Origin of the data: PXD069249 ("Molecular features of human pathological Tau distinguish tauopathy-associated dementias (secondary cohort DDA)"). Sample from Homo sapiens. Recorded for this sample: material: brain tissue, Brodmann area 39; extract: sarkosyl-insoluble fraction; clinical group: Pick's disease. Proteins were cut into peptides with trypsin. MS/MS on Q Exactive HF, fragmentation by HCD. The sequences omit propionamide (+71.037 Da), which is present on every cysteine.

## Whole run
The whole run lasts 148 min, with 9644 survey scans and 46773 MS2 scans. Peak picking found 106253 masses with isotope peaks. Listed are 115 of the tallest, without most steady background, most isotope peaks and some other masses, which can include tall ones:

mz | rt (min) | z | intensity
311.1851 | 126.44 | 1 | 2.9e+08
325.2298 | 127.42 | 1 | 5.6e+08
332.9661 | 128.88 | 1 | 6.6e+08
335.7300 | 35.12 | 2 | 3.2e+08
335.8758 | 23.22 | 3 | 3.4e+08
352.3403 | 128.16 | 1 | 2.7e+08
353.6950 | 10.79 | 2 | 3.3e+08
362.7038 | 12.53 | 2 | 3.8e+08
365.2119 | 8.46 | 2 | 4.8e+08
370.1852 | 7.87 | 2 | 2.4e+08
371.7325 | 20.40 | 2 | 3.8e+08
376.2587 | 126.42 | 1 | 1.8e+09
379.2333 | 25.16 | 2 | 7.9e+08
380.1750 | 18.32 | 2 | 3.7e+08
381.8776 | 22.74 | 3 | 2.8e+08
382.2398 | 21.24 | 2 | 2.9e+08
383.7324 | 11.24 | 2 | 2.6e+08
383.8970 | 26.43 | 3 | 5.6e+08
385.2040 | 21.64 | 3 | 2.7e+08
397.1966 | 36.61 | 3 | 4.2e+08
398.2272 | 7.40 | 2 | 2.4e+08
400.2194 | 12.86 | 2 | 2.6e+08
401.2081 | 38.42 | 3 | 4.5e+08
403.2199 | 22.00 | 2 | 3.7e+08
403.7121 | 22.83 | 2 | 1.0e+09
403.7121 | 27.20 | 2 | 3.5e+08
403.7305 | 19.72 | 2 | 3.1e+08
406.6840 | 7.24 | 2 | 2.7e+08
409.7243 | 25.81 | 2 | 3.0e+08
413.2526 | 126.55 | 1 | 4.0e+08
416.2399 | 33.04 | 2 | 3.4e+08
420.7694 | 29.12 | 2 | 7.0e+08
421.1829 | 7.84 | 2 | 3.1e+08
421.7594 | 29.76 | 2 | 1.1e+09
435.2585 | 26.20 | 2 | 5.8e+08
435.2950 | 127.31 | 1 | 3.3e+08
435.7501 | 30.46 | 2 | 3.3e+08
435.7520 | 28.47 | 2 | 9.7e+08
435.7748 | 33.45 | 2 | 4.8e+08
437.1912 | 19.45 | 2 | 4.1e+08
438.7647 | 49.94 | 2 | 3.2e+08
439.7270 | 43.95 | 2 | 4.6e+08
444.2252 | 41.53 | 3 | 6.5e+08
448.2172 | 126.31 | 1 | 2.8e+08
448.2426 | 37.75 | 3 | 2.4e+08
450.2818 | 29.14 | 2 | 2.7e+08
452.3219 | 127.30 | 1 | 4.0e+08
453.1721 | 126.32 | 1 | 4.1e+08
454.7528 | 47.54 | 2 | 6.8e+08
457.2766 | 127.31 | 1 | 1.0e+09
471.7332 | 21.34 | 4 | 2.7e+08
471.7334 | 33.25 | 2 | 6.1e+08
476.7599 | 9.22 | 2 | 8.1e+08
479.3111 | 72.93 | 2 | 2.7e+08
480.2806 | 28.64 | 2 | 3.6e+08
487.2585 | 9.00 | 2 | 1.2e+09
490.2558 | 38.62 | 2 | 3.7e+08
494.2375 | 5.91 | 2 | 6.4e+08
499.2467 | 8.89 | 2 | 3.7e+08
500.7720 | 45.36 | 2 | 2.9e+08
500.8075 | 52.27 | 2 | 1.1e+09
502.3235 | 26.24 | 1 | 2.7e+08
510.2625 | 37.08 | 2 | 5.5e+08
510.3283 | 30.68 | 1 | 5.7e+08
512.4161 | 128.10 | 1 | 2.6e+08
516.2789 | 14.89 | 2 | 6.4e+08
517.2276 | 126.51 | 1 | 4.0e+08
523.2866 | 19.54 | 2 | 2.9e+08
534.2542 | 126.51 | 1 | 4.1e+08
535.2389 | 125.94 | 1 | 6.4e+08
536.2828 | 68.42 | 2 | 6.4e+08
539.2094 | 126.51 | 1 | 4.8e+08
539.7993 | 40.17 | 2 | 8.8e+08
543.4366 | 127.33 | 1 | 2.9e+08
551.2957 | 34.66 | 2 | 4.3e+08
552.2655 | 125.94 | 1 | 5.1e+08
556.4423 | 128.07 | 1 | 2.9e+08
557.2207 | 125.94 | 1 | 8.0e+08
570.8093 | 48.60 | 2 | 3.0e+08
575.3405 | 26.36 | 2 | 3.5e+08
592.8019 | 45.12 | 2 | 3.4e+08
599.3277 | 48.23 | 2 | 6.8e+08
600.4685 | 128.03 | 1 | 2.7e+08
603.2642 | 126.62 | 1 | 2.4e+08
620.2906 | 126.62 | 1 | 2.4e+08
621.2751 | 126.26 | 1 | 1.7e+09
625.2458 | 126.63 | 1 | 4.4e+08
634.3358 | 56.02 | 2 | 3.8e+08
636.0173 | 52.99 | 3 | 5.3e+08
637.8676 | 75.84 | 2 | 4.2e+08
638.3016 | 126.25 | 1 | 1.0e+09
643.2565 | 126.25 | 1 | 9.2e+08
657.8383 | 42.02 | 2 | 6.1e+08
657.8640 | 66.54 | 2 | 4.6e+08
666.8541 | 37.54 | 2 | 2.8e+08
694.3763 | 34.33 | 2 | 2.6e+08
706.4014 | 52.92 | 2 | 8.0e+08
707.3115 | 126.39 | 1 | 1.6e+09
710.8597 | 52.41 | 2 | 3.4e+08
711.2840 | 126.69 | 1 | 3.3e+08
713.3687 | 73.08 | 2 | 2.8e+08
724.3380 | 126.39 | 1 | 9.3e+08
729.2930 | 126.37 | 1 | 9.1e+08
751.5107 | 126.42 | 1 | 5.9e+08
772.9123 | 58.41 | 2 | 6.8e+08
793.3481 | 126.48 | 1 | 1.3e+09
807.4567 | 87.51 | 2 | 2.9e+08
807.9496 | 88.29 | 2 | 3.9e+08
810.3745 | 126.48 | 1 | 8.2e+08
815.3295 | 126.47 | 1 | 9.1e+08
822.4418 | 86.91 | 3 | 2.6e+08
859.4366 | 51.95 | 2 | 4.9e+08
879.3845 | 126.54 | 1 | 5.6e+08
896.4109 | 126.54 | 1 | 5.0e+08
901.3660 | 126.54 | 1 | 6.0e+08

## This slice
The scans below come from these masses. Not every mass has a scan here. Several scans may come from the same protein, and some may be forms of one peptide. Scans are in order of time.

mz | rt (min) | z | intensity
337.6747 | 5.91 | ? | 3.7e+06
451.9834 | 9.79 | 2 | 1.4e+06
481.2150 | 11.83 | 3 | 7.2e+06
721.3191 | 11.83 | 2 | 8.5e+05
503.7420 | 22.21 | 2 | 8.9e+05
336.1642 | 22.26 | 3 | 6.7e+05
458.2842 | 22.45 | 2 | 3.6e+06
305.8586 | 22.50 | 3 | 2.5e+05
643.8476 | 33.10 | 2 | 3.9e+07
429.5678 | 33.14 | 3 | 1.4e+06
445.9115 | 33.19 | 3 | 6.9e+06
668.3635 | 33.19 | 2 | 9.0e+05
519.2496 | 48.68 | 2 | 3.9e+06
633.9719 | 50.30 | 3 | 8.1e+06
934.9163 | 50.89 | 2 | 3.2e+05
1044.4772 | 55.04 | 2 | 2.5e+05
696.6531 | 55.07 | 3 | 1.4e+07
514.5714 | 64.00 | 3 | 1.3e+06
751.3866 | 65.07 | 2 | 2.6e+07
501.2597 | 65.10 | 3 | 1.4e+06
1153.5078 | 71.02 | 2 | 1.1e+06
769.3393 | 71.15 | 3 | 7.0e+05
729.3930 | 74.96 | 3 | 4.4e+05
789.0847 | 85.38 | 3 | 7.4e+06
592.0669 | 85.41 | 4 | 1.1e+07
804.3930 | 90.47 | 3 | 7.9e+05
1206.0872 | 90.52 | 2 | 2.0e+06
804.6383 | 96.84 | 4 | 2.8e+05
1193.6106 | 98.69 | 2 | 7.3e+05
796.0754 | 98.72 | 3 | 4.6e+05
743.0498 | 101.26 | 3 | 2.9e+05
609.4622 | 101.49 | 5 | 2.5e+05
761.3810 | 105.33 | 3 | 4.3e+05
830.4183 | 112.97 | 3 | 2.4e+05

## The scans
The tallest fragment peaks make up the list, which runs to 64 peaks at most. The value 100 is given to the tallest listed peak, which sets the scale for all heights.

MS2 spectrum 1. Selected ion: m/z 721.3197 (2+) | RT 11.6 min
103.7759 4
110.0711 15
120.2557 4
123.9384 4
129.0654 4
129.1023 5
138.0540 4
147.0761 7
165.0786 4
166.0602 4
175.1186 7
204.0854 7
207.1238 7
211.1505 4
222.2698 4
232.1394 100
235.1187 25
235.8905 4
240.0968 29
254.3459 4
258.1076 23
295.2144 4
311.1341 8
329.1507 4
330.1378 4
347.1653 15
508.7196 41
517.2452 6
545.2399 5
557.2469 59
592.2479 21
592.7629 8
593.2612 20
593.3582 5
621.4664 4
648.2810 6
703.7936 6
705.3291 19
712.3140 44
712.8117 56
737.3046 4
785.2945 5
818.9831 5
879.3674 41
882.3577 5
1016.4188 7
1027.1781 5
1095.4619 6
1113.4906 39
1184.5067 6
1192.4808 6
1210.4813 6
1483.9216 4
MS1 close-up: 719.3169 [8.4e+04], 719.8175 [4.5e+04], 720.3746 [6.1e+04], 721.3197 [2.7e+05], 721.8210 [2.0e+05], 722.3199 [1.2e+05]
Top candidate: EQAPHCICAN(+0.98)GR (99%)
From: Alpha-2-macroglobulin (A2M, P01023)
Annotated peaks:
- 175.1186: y1
- 232.1394: y2
- 347.1653: y3
- 592.2479: y5
- 705.3291: y6
- 879.3674: y7
- 1016.4188: y8
- 508.7196: y8^2
- 1113.4906: y9
- 557.2469: y9^2
- 1184.5067: y10
- 592.7629: y10^2
- 258.1076: b2
- 329.1507: b3
- 737.3046: b6
- 1095.4619: b9
- 1210.4813: b10
- 330.1378: y3-17
- 648.2810: y11-17^2
- 240.0968: b2-18
- 311.1341: b3-18
- 545.2399: b5-18
- 1192.4808: b10-18
- 712.3140: parent-18^2
- 712.8117: parent-17^2
- 207.1238: internal PH-28
- 235.1187: internal PH
- 110.0711: imm H

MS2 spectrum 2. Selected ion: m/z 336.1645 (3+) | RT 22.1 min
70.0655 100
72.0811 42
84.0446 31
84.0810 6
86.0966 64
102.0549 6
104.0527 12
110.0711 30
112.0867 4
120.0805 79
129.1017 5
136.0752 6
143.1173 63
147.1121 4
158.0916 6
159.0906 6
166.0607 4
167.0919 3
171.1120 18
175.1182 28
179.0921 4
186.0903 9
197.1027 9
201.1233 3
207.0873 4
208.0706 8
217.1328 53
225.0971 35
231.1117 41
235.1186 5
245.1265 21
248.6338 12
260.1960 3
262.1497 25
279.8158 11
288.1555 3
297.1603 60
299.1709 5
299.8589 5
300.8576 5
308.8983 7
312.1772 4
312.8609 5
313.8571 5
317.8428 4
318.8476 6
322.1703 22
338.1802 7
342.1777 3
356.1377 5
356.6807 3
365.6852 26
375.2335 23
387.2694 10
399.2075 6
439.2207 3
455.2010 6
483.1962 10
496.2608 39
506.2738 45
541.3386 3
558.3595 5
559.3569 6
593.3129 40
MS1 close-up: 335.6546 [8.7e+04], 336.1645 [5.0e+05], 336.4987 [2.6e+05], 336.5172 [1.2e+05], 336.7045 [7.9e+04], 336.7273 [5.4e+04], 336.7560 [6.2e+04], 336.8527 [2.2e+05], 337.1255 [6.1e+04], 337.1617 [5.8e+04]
Top candidate: EFSHMLSR (90%); EHFSFSPR (5%)
Annotated peaks, taking the likeliest candidate:
- 175.1182: y1
- 262.1497: y2
- 375.2335: y3
- 506.2738: y4
- 322.1703: y5^2
- 365.6852: y6^2
- 439.2207: y7^2
- 158.0916: y1-17
- 245.1265: y2-17
- 356.6807: y6-18^2
- 483.1962: b4-18
- 102.0549: a1
- 356.1377: internal SHM
- 84.0446: imm E-18
- 86.0966: imm L/I
- 104.0527: imm M
- 110.0711: imm H
- 112.0867: imm R-17
- 120.0805: imm F

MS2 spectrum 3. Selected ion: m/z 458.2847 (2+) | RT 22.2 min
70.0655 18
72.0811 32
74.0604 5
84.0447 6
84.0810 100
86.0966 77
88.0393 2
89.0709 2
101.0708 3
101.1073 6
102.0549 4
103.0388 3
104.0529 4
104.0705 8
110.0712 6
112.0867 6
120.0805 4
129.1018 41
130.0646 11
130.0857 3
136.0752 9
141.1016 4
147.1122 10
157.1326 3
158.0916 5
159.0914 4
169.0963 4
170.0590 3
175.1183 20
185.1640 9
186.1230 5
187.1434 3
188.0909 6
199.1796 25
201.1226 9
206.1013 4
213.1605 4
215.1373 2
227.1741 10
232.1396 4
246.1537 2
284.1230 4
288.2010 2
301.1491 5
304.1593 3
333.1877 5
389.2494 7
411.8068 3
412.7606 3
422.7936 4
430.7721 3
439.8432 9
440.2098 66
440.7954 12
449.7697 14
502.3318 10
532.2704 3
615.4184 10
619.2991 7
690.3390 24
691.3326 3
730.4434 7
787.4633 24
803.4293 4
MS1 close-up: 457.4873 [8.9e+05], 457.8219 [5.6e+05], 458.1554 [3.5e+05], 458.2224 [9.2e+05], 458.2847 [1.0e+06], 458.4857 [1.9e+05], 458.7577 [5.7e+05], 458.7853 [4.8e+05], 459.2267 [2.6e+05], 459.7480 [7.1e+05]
Top candidate: KGDIITIR (99%)
From: Myelin P2 protein (PMP2, P02689)
Annotated peaks:
- 175.1183: y1
- 288.2010: y2
- 389.2494: y3
- 502.3318: y4
- 615.4184: y5
- 730.4434: y6
- 787.4633: y7
- 186.1230: b2
- 301.1491: b3
- 158.0916: y1-17
- 169.0963: b2-17
- 284.1230: b3-17
- 101.1073: a1
- 449.7697: parent-17^2
- 74.0604: imm T
- 84.0810: imm K-17
- 86.0966: imm L/I
- 88.0393: imm D
- 112.0867: imm R-17

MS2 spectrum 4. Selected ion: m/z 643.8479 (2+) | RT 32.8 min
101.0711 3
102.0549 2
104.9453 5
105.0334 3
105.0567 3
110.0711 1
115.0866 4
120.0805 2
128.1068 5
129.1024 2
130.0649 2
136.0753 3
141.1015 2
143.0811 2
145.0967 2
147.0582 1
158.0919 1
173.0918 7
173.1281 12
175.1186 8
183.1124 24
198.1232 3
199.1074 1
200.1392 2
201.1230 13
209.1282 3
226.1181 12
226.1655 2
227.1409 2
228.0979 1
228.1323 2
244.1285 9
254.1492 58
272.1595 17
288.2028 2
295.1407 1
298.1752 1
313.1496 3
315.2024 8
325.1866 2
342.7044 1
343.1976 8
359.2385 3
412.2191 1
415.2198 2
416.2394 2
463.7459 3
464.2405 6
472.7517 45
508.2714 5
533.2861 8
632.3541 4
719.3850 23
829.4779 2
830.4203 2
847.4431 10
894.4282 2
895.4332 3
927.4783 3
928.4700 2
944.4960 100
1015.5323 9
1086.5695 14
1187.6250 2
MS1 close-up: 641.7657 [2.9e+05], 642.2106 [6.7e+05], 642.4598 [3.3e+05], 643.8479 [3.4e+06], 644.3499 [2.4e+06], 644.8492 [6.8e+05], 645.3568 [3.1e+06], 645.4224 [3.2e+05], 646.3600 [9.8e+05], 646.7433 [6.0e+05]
Top candidate: VTAAPQSVCALR (99%)
From: Alpha-2-macroglobulin (A2M, P01023)
Annotated peaks:
- 175.1186: y1
- 288.2028: y2
- 359.2385: y3
- 533.2861: y4
- 632.3541: y5
- 719.3850: y6
- 847.4431: y7
- 944.4960: y8
- 472.7517: y8^2
- 1015.5323: y9
- 508.2714: y9^2
- 1086.5695: y10
- 1187.6250: y11
- 201.1230: b2
- 272.1595: b3
- 343.1976: b4
- 158.0919: y1-17
- 830.4203: y7-17
- 415.2198: y7-18^2
- 927.4783: y8-17
- 463.7459: y8-18^2
- 464.2405: y8-17^2
- 183.1124: b2-18
- 254.1492: b3-18
- 325.1866: b4-18
- 173.1281: a2
- 315.2024: a4
- 115.0866: internal AA-28
- 143.0811: internal AA
- 145.0967: internal TA-28
- 173.0918: internal TA
- 198.1232: internal PQ-28
- 226.1181: internal PQ
- 244.1285: internal TAA
- 295.1407: internal PQS-18
- 313.1496: internal PQS
- 412.2191: internal PQSV
- 101.0711: imm Q

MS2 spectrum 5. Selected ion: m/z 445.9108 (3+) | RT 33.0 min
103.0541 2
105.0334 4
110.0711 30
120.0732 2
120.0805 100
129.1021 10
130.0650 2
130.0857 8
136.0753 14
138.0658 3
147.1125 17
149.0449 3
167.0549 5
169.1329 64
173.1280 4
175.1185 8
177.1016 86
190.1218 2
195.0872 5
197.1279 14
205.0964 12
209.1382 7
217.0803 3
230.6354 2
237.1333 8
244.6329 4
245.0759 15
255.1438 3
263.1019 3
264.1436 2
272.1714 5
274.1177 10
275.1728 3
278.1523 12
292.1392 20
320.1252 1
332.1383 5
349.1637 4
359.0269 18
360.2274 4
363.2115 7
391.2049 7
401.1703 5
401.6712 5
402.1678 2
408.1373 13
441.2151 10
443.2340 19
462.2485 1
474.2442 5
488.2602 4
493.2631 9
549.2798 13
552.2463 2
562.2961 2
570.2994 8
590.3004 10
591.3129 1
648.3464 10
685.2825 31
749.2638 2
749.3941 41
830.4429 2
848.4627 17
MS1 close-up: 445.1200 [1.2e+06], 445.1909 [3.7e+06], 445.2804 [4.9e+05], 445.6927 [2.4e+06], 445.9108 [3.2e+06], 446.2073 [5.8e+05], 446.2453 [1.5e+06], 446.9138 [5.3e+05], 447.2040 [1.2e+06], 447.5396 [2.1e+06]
Top candidate: PVPGHVTVSICR (99%)
From: Alpha-2-macroglobulin (A2M, P01023)
Annotated peaks:
- 175.1185: y1
- 349.1637: y2
- 462.2485: y3
- 549.2798: y4
- 648.3464: y5
- 749.3941: y6
- 848.4627: y7
- 493.2631: y8^2
- 570.2994: y10^2
- 197.1279: b2
- 488.2602: b5
- 244.6329: b5^2
- 332.1383: y2-17
- 169.1329: a2
- 292.1392: internal PGH
- 391.2049: internal VPGH
- 110.0711: imm H

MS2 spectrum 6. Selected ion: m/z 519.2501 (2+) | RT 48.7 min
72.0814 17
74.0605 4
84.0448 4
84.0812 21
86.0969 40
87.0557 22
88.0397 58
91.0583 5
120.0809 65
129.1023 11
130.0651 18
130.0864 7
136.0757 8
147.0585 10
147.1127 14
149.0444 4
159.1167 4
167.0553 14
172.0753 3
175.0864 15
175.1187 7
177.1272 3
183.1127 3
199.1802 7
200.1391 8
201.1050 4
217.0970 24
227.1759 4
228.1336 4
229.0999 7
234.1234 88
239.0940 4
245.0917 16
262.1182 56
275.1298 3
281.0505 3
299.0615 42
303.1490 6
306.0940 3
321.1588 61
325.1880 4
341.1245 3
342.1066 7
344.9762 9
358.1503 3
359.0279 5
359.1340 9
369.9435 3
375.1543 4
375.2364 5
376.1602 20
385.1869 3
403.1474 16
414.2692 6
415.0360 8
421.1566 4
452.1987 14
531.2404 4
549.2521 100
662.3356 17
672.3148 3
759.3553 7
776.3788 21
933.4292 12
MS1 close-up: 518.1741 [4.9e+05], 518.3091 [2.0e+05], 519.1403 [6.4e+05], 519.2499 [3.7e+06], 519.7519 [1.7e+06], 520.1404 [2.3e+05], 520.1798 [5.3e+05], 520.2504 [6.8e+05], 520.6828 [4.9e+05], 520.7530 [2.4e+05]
Top candidate: NFNLPMCK (99%)
From: Succinyl-CoA:3-ketoacid coenzyme A transferase 1, mitochondrial (OXCT1, P55809)
Annotated peaks:
- 147.1127: y1
- 321.1588: y2
- 452.1987: y3
- 549.2521: y4
- 275.1298: y4^2
- 662.3356: y5
- 776.3788: y6
- 262.1182: b2
- 376.1602: b3
- 129.1023: y1-18
- 130.0864: y1-17
- 303.1490: y2-18
- 531.2404: y4-18
- 759.3553: y6-17
- 245.0917: b2-17
- 358.1503: b3-18
- 359.1340: b3-17
- 87.0557: a1
- 234.1234: a2
- 200.1391: internal NL-28
- 201.1050: internal PM-28
- 228.1336: internal NL
- 229.0999: internal PM
- 306.0940: internal MC
- 325.1880: internal NLP
- 403.1474: internal PMC
- 84.0812: imm K-17
- 86.0969: imm L/I
- 120.0809: imm F

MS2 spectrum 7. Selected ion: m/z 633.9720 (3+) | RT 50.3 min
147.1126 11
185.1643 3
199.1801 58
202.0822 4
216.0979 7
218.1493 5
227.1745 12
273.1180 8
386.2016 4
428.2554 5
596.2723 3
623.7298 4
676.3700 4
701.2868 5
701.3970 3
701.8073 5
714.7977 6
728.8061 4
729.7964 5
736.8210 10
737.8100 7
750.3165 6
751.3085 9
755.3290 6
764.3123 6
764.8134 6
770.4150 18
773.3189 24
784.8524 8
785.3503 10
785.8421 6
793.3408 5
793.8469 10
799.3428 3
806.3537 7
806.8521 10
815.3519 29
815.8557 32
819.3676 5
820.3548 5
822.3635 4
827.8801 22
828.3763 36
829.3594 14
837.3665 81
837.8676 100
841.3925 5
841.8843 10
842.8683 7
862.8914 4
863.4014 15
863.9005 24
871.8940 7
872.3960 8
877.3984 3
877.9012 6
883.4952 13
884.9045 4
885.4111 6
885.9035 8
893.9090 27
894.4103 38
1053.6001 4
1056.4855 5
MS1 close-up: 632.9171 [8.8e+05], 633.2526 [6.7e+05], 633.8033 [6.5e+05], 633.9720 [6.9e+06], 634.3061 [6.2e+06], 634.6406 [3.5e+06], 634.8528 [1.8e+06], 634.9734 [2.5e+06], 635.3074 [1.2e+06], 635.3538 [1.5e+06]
Top candidate: none found

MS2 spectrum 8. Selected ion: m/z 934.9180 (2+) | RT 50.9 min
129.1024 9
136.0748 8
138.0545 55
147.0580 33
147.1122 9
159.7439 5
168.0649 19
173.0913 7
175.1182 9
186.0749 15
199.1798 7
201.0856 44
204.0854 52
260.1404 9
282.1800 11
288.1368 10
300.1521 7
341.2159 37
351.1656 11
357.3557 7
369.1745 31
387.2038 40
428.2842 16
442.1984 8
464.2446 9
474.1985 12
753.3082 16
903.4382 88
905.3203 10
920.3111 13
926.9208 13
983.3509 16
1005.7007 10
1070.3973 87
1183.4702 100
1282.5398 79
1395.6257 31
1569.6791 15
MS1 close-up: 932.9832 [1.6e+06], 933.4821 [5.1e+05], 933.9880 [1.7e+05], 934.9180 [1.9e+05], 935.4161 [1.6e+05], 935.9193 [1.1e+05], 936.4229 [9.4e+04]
Top candidate: EAVCIVLSDDTCSDEK (99%)
From: Transitional endoplasmic reticulum ATPase (VCP, P55072)
Annotated peaks:
- 147.1122: y1
- 753.3082: y6
- 983.3509: y8
- 1070.3973: y9
- 1183.4702: y10
- 1282.5398: y11
- 1395.6257: y12
- 1569.6791: y13
- 201.0856: b2
- 300.1521: b3
- 474.1985: b4
- 129.1024: y1-18
- 173.0913: a2
- 260.1404: internal CI-28
- 288.1368: internal CI
- 387.2038: internal VCI

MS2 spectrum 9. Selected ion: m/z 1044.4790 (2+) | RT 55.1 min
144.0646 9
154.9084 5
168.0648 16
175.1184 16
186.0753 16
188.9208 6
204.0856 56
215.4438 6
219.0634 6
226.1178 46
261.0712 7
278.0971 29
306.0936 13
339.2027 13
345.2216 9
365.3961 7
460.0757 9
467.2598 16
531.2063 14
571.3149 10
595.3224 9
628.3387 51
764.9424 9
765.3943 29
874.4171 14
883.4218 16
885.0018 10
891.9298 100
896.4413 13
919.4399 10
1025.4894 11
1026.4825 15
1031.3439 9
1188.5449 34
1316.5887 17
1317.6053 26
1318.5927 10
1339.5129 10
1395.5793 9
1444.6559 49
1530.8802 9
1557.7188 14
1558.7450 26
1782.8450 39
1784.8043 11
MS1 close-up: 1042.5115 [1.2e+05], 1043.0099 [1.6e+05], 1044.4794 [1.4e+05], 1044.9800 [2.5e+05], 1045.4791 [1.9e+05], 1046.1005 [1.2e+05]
Top candidate: MCPQLQQYEMHGPEGLR (99%)
From: Alpha-2-macroglobulin (A2M, P01023)
Annotated peaks:
- 175.1184: y1
- 345.2216: y3
- 571.3149: y5
- 628.3387: y6
- 765.3943: y7
- 896.4413: y8
- 1025.4894: y9
- 1188.5449: y10
- 1316.5887: y11
- 1444.6559: y12
- 1557.7188: y13
- 1782.8450: y15
- 891.9298: y15^2
- 306.0936: b2
- 531.2063: b4
- 883.4218: y15-17^2
- 278.0971: a2
- 226.1178: internal PQ
- 339.2027: internal PQL
- 467.2598: internal PQLQ

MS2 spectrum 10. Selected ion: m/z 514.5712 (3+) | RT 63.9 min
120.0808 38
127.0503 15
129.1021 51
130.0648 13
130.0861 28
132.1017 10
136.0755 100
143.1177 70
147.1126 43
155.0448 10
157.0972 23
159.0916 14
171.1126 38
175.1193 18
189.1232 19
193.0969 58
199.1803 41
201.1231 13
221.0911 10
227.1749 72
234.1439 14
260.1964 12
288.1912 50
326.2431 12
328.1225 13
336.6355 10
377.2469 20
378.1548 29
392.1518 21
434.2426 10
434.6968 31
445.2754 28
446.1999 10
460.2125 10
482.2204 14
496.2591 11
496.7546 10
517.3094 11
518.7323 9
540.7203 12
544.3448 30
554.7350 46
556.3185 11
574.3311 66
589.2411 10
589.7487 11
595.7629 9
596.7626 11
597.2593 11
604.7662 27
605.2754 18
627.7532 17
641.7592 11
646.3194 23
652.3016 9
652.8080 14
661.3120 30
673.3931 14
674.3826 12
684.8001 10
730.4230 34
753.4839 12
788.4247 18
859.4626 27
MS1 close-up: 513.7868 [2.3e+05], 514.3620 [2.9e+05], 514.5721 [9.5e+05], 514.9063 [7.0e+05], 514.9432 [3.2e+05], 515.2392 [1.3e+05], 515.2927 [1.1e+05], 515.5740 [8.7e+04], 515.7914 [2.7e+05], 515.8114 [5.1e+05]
Top candidate: GYLGPEQLPDCLK and a calcium ion in place of two protons (+37.947 Da), position not fixed by the fragments (90%)
From: Malate dehydrogenase, mitochondrial (MDH2, P40926)
Annotated peaks:
- 147.1126: y1
- 260.1964: y2
- 434.2426: y3
- 646.3194: y5
- 604.7662: y10^2
- 661.3120: y11^2
- 221.0911: b2
- 129.1021: y1-18
- 130.0861: y1-17
- 595.7629: y10-18^2
- 652.3016: y11-18^2
- 193.0969: a2
- 136.0755: imm Y
- 652.8080: y11-18^2 iso1

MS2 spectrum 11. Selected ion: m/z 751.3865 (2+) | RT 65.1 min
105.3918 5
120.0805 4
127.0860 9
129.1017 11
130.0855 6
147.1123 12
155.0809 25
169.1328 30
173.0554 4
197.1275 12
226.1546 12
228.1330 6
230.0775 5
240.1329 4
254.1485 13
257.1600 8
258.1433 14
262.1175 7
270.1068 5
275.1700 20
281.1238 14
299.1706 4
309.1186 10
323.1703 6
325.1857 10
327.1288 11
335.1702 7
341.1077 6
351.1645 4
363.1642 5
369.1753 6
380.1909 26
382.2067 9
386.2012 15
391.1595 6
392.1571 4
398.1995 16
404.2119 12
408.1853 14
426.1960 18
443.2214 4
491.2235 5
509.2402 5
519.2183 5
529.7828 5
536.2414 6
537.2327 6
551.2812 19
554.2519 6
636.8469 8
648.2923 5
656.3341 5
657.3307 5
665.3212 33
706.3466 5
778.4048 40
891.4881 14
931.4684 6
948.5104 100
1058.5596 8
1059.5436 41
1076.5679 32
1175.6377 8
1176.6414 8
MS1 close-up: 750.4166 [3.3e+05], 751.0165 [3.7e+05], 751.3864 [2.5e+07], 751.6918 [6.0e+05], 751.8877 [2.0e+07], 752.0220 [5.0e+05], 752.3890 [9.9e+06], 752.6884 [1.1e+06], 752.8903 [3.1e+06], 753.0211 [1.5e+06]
Top candidate: GDGPVQGIINFEQK (99%)
From: Superoxide dismutase [Cu-Zn] (SOD1, P00441)
Annotated peaks:
- 147.1123: y1
- 275.1700: y2
- 404.2119: y3
- 551.2812: y4
- 665.3212: y5
- 778.4048: y6
- 891.4881: y7
- 948.5104: y8
- 1076.5679: y9
- 1175.6377: y10
- 636.8469: y11^2
- 173.0554: b2
- 230.0775: b3
- 327.1288: b4
- 426.1960: b5
- 554.2519: b6
- 129.1017: y1-18
- 130.0855: y1-17
- 257.1600: y2-18
- 258.1433: y2-17
- 386.2012: y3-18
- 648.2923: y5-17
- 1058.5596: y9-18
- 1059.5436: y9-17
- 529.7828: y9-18^2
- 309.1186: b4-18
- 408.1853: b5-18
- 536.2414: b6-18
- 537.2327: b6-17
- 706.3466: b8-18
- 398.1995: a5
- 127.0860: internal GP-28
- 155.0809: internal GP
- 169.1328: internal PV-28
- 197.1275: internal PV
- 228.1330: internal VQ
- 254.1485: internal GPV
- 262.1175: internal NF
- 270.1068: internal DGP
- 299.1706: internal QGI
- 325.1857: internal PVQ
- 369.1753: internal DGPV
- 382.2067: internal GPVQ
- 391.1595: internal NFE
- 519.2183: internal NFEQ
- 120.0805: imm F
- 1176.6414: y10 iso1

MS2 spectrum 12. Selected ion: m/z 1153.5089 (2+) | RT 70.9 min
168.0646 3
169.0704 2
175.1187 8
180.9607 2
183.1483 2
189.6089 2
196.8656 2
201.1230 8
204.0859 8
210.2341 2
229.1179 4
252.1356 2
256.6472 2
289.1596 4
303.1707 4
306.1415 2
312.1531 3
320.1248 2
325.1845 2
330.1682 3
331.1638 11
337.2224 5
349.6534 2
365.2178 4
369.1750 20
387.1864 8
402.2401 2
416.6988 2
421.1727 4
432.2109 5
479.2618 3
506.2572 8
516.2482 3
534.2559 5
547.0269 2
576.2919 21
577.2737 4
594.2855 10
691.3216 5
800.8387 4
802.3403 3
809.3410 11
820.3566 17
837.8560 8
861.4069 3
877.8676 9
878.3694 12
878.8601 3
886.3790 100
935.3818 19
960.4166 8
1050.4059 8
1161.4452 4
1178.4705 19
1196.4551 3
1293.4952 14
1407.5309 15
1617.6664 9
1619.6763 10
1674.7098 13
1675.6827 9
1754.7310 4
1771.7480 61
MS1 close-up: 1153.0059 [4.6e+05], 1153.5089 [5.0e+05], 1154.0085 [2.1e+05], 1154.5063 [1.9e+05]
Top candidate: DLTGFPGPLNDQDN(+0.98)EDCINR isolated at M+1 (90%)
From: Alpha-2-macroglobulin (A2M, P01023)
Annotated peaks:
- 175.1187: y1
- 289.1596: y2
- 402.2401: y3
- 576.2919: y4
- 691.3216: y5
- 820.3566: y6
- 935.3818: y7
- 1050.4059: y8
- 1178.4705: y9
- 1293.4952: y10
- 1407.5309: y11
- 1617.6664: y13
- 809.3410: y13^2
- 1674.7098: y14
- 837.8560: y14^2
- 1771.7480: y15
- 886.3790: y15^2
- 229.1179: b2
- 330.1682: b3
- 387.1864: b4
- 534.2559: b5
- 802.3403: y6-18
- 1161.4452: y9-17
- 800.8387: y13-17^2
- 1754.7310: y15-17
- 877.8676: y15-17^2
- 312.1531: b3-18
- 369.1750: b4-18
- 516.2482: b5-18
- 201.1230: a2
- 506.2572: a5
- 252.1356: internal PGP
- 306.1415: internal TGF
- 325.1845: internal PLN
- 365.2178: internal PGPL
- 479.2618: internal PGPLN
- 594.2855: internal PGPLND
- 878.3694: y15-17^2 iso1

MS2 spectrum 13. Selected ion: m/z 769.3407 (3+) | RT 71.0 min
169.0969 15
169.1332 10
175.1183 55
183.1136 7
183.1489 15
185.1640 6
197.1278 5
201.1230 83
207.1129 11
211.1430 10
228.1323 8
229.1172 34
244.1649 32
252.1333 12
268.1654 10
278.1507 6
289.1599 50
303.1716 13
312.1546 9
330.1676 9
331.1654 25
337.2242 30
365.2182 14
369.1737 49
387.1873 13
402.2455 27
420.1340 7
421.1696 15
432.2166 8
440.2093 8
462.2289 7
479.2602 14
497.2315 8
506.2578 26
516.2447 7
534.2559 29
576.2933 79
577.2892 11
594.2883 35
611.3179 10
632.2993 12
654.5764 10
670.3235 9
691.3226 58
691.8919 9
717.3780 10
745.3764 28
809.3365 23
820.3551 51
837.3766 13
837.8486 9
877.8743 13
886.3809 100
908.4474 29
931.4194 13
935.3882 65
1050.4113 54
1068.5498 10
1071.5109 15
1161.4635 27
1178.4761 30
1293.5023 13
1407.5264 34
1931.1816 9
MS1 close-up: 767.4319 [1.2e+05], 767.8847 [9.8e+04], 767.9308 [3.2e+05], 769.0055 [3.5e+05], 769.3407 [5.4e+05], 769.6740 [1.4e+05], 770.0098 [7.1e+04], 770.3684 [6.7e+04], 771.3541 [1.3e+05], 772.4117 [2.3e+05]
Top candidate: DLTGFPGPLNDQDN(+0.98)EDCINR isolated at M+1 (90%)
From: Alpha-2-macroglobulin (A2M, P01023)
Annotated peaks:
- 175.1183: y1
- 289.1599: y2
- 402.2455: y3
- 576.2933: y4
- 691.3226: y5
- 820.3551: y6
- 935.3882: y7
- 1050.4113: y8
- 1178.4761: y9
- 1293.5023: y10
- 1407.5264: y11
- 809.3365: y13^2
- 837.8486: y14^2
- 886.3809: y15^2
- 229.1172: b2
- 330.1676: b3
- 387.1873: b4
- 534.2559: b5
- 1161.4635: y9-17
- 877.8743: y15-17^2
- 312.1546: b3-18
- 369.1737: b4-18
- 516.2447: b5-18
- 670.3235: b7-18
- 201.1230: a2
- 506.2578: a5
- 183.1489: internal PL-28
- 211.1430: internal PL
- 228.1323: internal LN
- 252.1333: internal PGP
- 268.1654: internal GPL
- 365.2182: internal PGPL
- 479.2602: internal PGPLN
- 594.2883: internal PGPLND

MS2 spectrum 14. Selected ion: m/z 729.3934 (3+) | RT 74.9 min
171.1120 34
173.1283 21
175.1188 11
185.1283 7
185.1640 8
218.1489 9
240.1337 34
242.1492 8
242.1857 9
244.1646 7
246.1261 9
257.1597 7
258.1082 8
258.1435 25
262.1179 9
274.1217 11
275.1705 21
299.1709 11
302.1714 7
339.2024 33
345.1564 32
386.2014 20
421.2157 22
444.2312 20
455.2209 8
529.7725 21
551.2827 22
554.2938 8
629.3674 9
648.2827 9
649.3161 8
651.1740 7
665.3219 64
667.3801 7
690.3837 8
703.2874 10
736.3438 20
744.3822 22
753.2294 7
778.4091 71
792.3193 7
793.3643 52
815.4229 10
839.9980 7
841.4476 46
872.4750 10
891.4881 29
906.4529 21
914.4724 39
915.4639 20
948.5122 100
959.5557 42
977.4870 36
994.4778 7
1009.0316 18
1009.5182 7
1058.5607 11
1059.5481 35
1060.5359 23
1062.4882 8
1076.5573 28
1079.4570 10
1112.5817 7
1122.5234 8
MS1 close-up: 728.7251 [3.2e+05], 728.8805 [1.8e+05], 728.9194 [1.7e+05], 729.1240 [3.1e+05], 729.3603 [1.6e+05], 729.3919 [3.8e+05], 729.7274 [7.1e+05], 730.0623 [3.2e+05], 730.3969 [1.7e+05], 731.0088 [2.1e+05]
Compared with scan 11, this peptide measures about 684.40 Da heavier. Shared peaks include scan 11's y2, y4, y5, y6, y7, y8 and y9. Shifted by that mass: scan 11's b3 to 914.4724 (b9 here).
Top candidate: AVCVLKGDGPVQGIINFEQK (99%)
From: Superoxide dismutase [Cu-Zn] (SOD1, P00441)
Annotated peaks:
- 275.1705: y2
- 551.2827: y4
- 665.3219: y5
- 778.4091: y6
- 891.4881: y7
- 948.5122: y8
- 1076.5573: y9
- 815.4229: y15^2
- 171.1120: b2
- 345.1564: b3
- 444.2312: b4
- 914.4724: b9
- 257.1597: y2-18
- 258.1435: y2-17
- 386.2014: y3-18
- 1058.5607: y9-18
- 1059.5481: y9-17
- 242.1857: internal LK
- 246.1261: internal VC-28
- 258.1082: internal EQ
- 262.1179: internal NF
- 274.1217: internal VC
- 299.1709: internal QGI

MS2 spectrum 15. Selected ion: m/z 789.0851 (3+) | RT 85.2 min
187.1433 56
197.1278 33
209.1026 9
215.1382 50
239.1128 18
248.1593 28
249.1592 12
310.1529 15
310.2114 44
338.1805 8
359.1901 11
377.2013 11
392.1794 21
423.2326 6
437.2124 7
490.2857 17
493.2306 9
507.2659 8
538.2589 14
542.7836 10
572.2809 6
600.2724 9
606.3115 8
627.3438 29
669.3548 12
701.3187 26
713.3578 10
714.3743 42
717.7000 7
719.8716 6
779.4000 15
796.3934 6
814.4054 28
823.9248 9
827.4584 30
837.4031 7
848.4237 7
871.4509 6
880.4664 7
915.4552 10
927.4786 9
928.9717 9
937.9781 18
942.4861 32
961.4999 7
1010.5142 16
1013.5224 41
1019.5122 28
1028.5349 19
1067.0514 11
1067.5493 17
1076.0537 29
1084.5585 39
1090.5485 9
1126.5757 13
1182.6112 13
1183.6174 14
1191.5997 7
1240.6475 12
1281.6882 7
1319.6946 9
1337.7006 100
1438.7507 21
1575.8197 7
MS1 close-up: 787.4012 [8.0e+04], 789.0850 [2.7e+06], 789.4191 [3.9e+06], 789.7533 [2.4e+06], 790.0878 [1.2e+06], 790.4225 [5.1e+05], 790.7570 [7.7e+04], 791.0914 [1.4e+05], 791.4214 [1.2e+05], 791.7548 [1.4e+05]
Top candidate: LTLYDIAHTPGVAADLSHIETK (99%)
From: Malate dehydrogenase, mitochondrial (MDH2, P40926)
Annotated peaks:
- 248.1593: y2
- 377.2013: y3
- 490.2857: y4
- 627.3438: y5
- 714.3743: y6
- 827.4584: y7
- 942.4861: y8
- 1013.5224: y9
- 507.2659: y9^2
- 1084.5585: y10
- 542.7836: y10^2
- 1183.6174: y11
- 1240.6475: y12
- 1337.7006: y13
- 669.3548: y13^2
- 1438.7507: y14
- 719.8716: y14^2
- 1575.8197: y15
- 823.9248: y16^2
- 880.4664: y17^2
- 937.9781: y18^2
- 1019.5122: y19^2
- 1076.0537: y20^2
- 717.7000: y20^3
- 1126.5757: y21^2
- 215.1382: b2
- 606.3115: b5
- 1028.5349: b9
- 1182.6112: b11
- 1281.6882: b12
- 359.1901: y3-18
- 1319.6946: y13-18
- 779.4000: y15-18^2
- 928.9717: y18-18^2
- 1067.0514: y20-18^2
- 197.1278: b2-18
- 310.2114: b3-18
- 187.1433: a2
- 209.1026: internal AH
- 239.1128: internal HT
- 338.1805: internal LSH
- 392.1794: internal LYD
- 423.2326: internal IAHT
- 437.2124: internal DIAH
- 493.2306: internal TLYD
- 1067.5493: y20-18^2 iso1

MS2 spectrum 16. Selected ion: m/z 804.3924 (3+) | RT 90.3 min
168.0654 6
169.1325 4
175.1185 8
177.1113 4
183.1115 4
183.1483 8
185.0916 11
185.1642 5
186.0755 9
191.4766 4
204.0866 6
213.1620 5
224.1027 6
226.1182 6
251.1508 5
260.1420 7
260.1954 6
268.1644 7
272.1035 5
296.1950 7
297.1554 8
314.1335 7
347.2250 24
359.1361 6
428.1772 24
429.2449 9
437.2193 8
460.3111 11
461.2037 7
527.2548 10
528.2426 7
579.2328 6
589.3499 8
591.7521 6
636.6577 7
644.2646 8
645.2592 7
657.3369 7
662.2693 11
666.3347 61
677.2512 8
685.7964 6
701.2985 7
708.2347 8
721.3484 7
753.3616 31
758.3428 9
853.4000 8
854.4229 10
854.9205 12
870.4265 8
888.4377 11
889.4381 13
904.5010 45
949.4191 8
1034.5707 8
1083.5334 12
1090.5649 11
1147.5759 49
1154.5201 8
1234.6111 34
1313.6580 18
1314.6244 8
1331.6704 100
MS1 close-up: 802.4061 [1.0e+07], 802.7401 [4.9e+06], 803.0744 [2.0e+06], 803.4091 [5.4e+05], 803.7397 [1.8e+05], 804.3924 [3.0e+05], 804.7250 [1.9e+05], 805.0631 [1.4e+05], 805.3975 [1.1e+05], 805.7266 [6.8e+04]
Top candidate: ETTFNSLLCPSGGEVSEELSLK (90%)
From: Alpha-2-macroglobulin (A2M, P01023)
Annotated peaks:
- 260.1954: y2
- 347.2250: y3
- 460.3111: y4
- 589.3499: y5
- 904.5010: y8
- 1090.5649: y10
- 1147.5759: y11
- 1234.6111: y12
- 1331.6704: y13
- 666.3347: y13^2
- 753.3616: y14^2
- 1313.6580: y13-18
- 1314.6244: y13-17
- 657.3369: y13-18^2
- 314.1335: b3-18
- 461.2037: b4-18
- 662.2693: b6-18
- 888.4377: b8-18
- 889.4381: b8-17
- 185.0916: internal PS
- 272.1035: internal CP
- 359.1361: internal CPS
- 428.1772: internal PSGGE

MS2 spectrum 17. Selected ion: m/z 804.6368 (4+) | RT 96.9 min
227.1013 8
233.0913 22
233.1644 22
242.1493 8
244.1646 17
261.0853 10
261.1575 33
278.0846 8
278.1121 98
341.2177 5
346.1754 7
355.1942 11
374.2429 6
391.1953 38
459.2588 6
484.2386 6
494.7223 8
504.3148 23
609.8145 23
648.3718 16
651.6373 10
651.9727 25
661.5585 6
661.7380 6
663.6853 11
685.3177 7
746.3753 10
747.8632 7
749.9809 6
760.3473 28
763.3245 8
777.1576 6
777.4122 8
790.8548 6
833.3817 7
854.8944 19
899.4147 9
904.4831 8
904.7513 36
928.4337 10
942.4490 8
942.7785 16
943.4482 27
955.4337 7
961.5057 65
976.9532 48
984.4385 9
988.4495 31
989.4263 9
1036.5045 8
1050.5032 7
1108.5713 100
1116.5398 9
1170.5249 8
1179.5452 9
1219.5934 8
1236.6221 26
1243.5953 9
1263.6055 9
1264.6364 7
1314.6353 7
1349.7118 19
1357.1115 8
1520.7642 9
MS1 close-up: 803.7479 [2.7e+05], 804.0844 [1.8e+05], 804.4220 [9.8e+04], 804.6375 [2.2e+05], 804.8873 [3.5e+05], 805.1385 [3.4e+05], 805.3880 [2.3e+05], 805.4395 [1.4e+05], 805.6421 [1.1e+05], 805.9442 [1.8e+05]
Top candidate: none found

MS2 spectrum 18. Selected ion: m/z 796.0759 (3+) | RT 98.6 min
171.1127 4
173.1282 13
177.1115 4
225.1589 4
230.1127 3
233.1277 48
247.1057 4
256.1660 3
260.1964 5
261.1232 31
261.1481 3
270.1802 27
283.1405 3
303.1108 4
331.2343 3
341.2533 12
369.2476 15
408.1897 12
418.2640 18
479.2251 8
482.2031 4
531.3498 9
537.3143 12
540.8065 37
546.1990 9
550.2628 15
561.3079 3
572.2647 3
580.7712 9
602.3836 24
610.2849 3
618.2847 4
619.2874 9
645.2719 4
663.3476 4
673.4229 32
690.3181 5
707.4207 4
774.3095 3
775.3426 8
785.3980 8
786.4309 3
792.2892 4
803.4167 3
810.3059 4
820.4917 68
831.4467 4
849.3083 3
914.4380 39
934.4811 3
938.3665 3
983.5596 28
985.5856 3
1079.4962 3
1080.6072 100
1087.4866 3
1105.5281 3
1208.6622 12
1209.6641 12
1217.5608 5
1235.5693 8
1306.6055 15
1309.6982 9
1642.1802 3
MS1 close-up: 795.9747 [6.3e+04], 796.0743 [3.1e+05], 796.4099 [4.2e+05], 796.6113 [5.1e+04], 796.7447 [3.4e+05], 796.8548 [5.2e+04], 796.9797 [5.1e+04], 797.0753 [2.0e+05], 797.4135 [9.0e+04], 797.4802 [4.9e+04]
Top candidate: IGVVGGCQEYTGAPYFAAISALK (99%)
From: ATP-dependent (S)-NAD(P)H-hydrate dehydratase (NAXD, Q8IW45)
Annotated peaks:
- 260.1964: y2
- 331.2343: y3
- 418.2640: y4
- 531.3498: y5
- 602.3836: y6
- 673.4229: y7
- 820.4917: y8
- 983.5596: y9
- 1080.6072: y10
- 540.8065: y10^2
- 1208.6622: y12
- 1309.6982: y13
- 171.1127: b2
- 270.1802: b3
- 369.2476: b4
- 785.3980: b8
- 914.4380: b9
- 1235.5693: b12
- 1306.6055: b13
- 1217.5608: b12-18
- 341.2533: a4
- 230.1127: internal TGA
- 233.1277: internal PY-28
- 256.1660: internal GVV
- 261.1232: internal PY
- 303.1108: internal CQ
- 408.1897: internal PYF
- 479.2251: internal APYF
- 550.2628: internal PYFAA
- 663.3476: internal PYFAAI
- 1209.6641: y12 iso1

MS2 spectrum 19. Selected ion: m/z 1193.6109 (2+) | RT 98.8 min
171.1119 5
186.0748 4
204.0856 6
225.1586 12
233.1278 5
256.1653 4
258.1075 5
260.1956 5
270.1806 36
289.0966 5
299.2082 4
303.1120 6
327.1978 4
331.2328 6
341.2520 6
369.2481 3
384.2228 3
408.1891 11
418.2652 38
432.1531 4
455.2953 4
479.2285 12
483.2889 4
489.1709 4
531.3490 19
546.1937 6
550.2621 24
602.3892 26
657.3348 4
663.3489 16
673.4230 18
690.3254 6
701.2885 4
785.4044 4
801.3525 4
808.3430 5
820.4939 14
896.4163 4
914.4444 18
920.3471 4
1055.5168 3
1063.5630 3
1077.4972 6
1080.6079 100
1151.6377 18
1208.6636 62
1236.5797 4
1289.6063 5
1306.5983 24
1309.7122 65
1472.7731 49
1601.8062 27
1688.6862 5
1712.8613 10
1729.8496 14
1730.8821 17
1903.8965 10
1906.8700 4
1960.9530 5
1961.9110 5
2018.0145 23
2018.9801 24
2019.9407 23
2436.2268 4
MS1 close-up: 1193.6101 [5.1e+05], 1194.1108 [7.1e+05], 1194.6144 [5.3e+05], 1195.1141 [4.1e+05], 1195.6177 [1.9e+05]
Same neutral mass as scan 18, in a different charge state and at about the same time. The peaks in common include scan 18's y4, y5, y6, y7, y8, y10, y12 and y13.
Top candidate: IGVVGGCQEYTGAPYFAAISALK (99%)
From: ATP-dependent (S)-NAD(P)H-hydrate dehydratase (NAXD, Q8IW45)
Annotated peaks:
- 260.1956: y2
- 331.2328: y3
- 418.2652: y4
- 531.3490: y5
- 602.3892: y6
- 673.4230: y7
- 820.4939: y8
- 1080.6079: y10
- 1151.6377: y11
- 1208.6636: y12
- 1309.7122: y13
- 1472.7731: y14
- 1601.8062: y15
- 1729.8496: y16
- 1903.8965: y17
- 1960.9530: y18
- 171.1119: b2
- 270.1806: b3
- 369.2481: b4
- 483.2889: b6
- 657.3348: b7
- 785.4044: b8
- 914.4444: b9
- 1077.4972: b10
- 1306.5983: b13
- 1063.5630: y10-17
- 1712.8613: y16-17
- 896.4163: b9-18
- 341.2520: a4
- 455.2953: a6
- 256.1653: internal GVV
- 258.1075: internal QE
- 289.0966: internal GGC
- 303.1120: internal CQ
- 408.1891: internal PYF
- 432.1531: internal CQE
- 479.2285: internal APYF
- 489.1709: internal GCQE
- 550.2621: internal PYFAA
- 663.3489: internal PYFAAI

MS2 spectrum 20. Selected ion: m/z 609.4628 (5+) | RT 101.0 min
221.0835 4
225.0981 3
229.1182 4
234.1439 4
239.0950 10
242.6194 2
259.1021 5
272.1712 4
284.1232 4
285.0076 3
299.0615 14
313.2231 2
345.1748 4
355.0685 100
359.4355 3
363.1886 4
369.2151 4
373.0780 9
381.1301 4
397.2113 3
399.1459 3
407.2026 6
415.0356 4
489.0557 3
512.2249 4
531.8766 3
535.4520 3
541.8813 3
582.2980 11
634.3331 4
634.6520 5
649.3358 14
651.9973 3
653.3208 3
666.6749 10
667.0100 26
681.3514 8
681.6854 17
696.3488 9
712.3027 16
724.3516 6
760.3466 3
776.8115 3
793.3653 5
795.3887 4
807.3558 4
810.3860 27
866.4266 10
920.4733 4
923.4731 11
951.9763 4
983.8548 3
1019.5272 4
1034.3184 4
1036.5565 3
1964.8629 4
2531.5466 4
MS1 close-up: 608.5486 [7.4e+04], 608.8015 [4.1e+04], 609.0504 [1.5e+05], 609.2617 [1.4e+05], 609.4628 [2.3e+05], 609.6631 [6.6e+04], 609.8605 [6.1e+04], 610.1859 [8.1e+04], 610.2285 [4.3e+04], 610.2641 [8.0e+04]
Top candidate: unassigned

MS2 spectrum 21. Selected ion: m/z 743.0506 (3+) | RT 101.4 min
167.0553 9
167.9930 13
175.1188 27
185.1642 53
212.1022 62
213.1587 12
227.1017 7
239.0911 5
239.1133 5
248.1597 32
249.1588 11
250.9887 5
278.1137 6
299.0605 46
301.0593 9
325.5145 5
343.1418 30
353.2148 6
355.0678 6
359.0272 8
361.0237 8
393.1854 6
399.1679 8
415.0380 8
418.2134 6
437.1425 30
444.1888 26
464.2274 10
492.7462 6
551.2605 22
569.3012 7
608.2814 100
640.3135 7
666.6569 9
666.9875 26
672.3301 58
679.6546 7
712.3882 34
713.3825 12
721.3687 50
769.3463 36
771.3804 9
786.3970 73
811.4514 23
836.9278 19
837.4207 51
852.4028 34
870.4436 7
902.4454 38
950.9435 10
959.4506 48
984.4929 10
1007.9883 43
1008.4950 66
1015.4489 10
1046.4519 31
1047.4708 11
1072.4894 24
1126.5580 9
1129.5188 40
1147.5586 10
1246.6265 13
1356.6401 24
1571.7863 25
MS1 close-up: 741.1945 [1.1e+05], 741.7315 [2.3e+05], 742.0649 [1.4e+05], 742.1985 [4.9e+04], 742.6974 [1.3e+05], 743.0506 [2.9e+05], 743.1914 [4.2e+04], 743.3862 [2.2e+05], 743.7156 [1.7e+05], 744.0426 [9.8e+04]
Top candidate: LVPNMTPEVVGEQVTSYLTK and a sodium ion in place of a proton (+21.982 Da), position not fixed by the fragments (90%)
From: Cytosolic non-specific dipeptidase (CNDP2, Q96KP4)
Annotated peaks:
- 248.1597: y2
- 712.3882: y6
- 811.4514: y7
- 1147.5586: y10
- 1246.6265: y11
- 1571.7863: y14
- 786.3970: y14^2
- 836.9278: y15^2
- 902.4454: y16^2
- 1007.9883: y18^2
- 672.3301: y18^3
- 213.1587: b2
- 950.9435: y17-17^2
- 185.1642: a2
- 343.1418: internal PNM
- 444.1888: internal PNMT
- 1008.4950: y18^2 iso1

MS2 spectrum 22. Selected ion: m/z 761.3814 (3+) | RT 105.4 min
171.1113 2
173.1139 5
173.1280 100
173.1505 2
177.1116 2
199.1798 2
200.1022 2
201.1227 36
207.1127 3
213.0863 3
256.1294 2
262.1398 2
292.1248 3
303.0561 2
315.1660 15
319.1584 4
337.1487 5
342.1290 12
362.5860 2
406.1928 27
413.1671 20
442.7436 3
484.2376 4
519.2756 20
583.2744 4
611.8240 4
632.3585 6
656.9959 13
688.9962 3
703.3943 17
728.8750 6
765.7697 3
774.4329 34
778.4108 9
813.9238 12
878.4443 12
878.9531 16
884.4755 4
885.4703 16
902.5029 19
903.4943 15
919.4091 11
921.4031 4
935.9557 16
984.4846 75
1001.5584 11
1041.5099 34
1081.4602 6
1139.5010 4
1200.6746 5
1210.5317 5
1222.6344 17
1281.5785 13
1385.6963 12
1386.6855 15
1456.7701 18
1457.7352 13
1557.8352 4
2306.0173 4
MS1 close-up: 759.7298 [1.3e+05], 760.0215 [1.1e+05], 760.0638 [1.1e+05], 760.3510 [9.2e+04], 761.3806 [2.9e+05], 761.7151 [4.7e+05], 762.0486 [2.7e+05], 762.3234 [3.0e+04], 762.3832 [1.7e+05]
Top candidate: unassigned

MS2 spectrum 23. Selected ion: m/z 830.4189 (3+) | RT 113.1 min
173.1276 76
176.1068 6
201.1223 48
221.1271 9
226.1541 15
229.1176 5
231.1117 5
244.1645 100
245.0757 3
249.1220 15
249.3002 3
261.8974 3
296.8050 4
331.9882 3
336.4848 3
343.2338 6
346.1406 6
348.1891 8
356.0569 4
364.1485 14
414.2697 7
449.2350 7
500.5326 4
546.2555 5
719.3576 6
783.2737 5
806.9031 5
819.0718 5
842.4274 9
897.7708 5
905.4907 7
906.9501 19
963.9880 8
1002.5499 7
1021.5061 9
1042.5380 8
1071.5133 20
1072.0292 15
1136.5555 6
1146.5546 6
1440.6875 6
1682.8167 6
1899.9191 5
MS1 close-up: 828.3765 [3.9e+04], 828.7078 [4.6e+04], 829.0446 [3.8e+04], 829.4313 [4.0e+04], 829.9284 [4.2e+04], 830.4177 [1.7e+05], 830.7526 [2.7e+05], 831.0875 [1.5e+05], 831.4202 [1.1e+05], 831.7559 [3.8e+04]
Top candidate: SLFTDLEAENDVLHCVAFAVPK (99%)
From: Alpha-2-macroglobulin (A2M, P01023)
Annotated peaks:
- 244.1645: y2
- 343.2338: y3
- 414.2697: y4
- 905.4907: y8
- 1042.5380: y9
- 806.9031: y14^2
- 842.4274: y15^2
- 906.9501: y16^2
- 1071.5133: y19^2
- 201.1223: b2
- 348.1891: b3
- 449.2350: b4
- 226.1541: y2-18
- 1136.5555: y20-17^2
- 546.2555: b5-18
- 173.1276: a2
- 221.1271: internal FT-28
- 229.1176: internal DL
- 231.1117: internal FT-18
- 249.1220: internal FT
- 346.1406: internal FTD-18
- 364.1485: internal FTD

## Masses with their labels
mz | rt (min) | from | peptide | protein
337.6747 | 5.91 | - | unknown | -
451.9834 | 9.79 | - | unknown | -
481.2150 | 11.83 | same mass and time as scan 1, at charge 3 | EQAPHCICAN(+0.98)GR | A2M
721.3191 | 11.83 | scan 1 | EQAPHCICAN(+0.98)GR | A2M
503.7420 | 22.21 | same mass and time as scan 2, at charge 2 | EFSHMLSR | -
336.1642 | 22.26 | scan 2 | EFSHMLSR | -
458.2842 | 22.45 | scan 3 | KGDIITIR | PMP2
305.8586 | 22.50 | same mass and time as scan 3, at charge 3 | KGDIITIR | PMP2
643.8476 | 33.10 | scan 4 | VTAAPQSVCALR | A2M
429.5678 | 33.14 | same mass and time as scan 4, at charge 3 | VTAAPQSVCALR | A2M
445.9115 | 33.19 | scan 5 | PVPGHVTVSICR | A2M
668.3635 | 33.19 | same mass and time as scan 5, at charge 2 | PVPGHVTVSICR | A2M
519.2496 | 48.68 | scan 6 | NFNLPMCK | OXCT1
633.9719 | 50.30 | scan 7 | unknown | -
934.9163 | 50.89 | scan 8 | EAVCIVLSDDTCSDEK | VCP
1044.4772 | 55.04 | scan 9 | MCPQLQQYEMHGPEGLR | A2M
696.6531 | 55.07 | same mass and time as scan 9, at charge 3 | MCPQLQQYEMHGPEGLR | A2M
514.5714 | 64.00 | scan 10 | GYLGPEQLPDCLK + a calcium ion in place of two protons (+37.947 Da) (site open) | MDH2
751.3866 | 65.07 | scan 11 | GDGPVQGIINFEQK | SOD1
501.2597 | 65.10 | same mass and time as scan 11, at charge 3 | GDGPVQGIINFEQK | SOD1
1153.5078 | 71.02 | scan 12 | DLTGFPGPLNDQDN(+0.98)EDCINR isolated at M+1 | A2M
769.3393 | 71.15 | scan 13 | DLTGFPGPLNDQDN(+0.98)EDCINR isolated at M+1 | A2M
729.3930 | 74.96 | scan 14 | AVCVLKGDGPVQGIINFEQK | SOD1
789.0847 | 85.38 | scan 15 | LTLYDIAHTPGVAADLSHIETK | MDH2
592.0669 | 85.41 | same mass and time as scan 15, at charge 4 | LTLYDIAHTPGVAADLSHIETK | MDH2
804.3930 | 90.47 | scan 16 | ETTFNSLLCPSGGEVSEELSLK | A2M
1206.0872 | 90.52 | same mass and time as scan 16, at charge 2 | ETTFNSLLCPSGGEVSEELSLK | A2M
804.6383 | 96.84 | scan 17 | unknown | -
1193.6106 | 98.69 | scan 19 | IGVVGGCQEYTGAPYFAAISALK | NAXD
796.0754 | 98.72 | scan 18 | IGVVGGCQEYTGAPYFAAISALK | NAXD
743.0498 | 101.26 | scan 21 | LVPNMTPEVVGEQVTSYLTK + a sodium ion in place of a proton (+21.982 Da) (site open) | CNDP2
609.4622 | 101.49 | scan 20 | unknown | -
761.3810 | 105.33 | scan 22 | unknown | -
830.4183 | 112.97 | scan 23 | SLFTDLEAENDVLHCVAFAVPK | A2M

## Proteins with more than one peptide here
- Scans 1, 4, 5, 9, 12, 13, 16 and 23: 7 peptides of Alpha-2-macroglobulin (A2M, P01023). These scans cover residues 72-93, 259-270, 587-598, 626-645, 688-704, 842-853 and 913-934 of its 1474 residues.
- Scans 10 and 15: 2 peptides of Malate dehydrogenase, mitochondrial (MDH2, P40926). These scans cover residues 53-74 and 79-91 of its 338 residues.
- Scans 11 and 14: 2 peptides of Superoxide dismutase [Cu-Zn] (SOD1, P00441). These scans cover residues 5-24 of its 154 residues.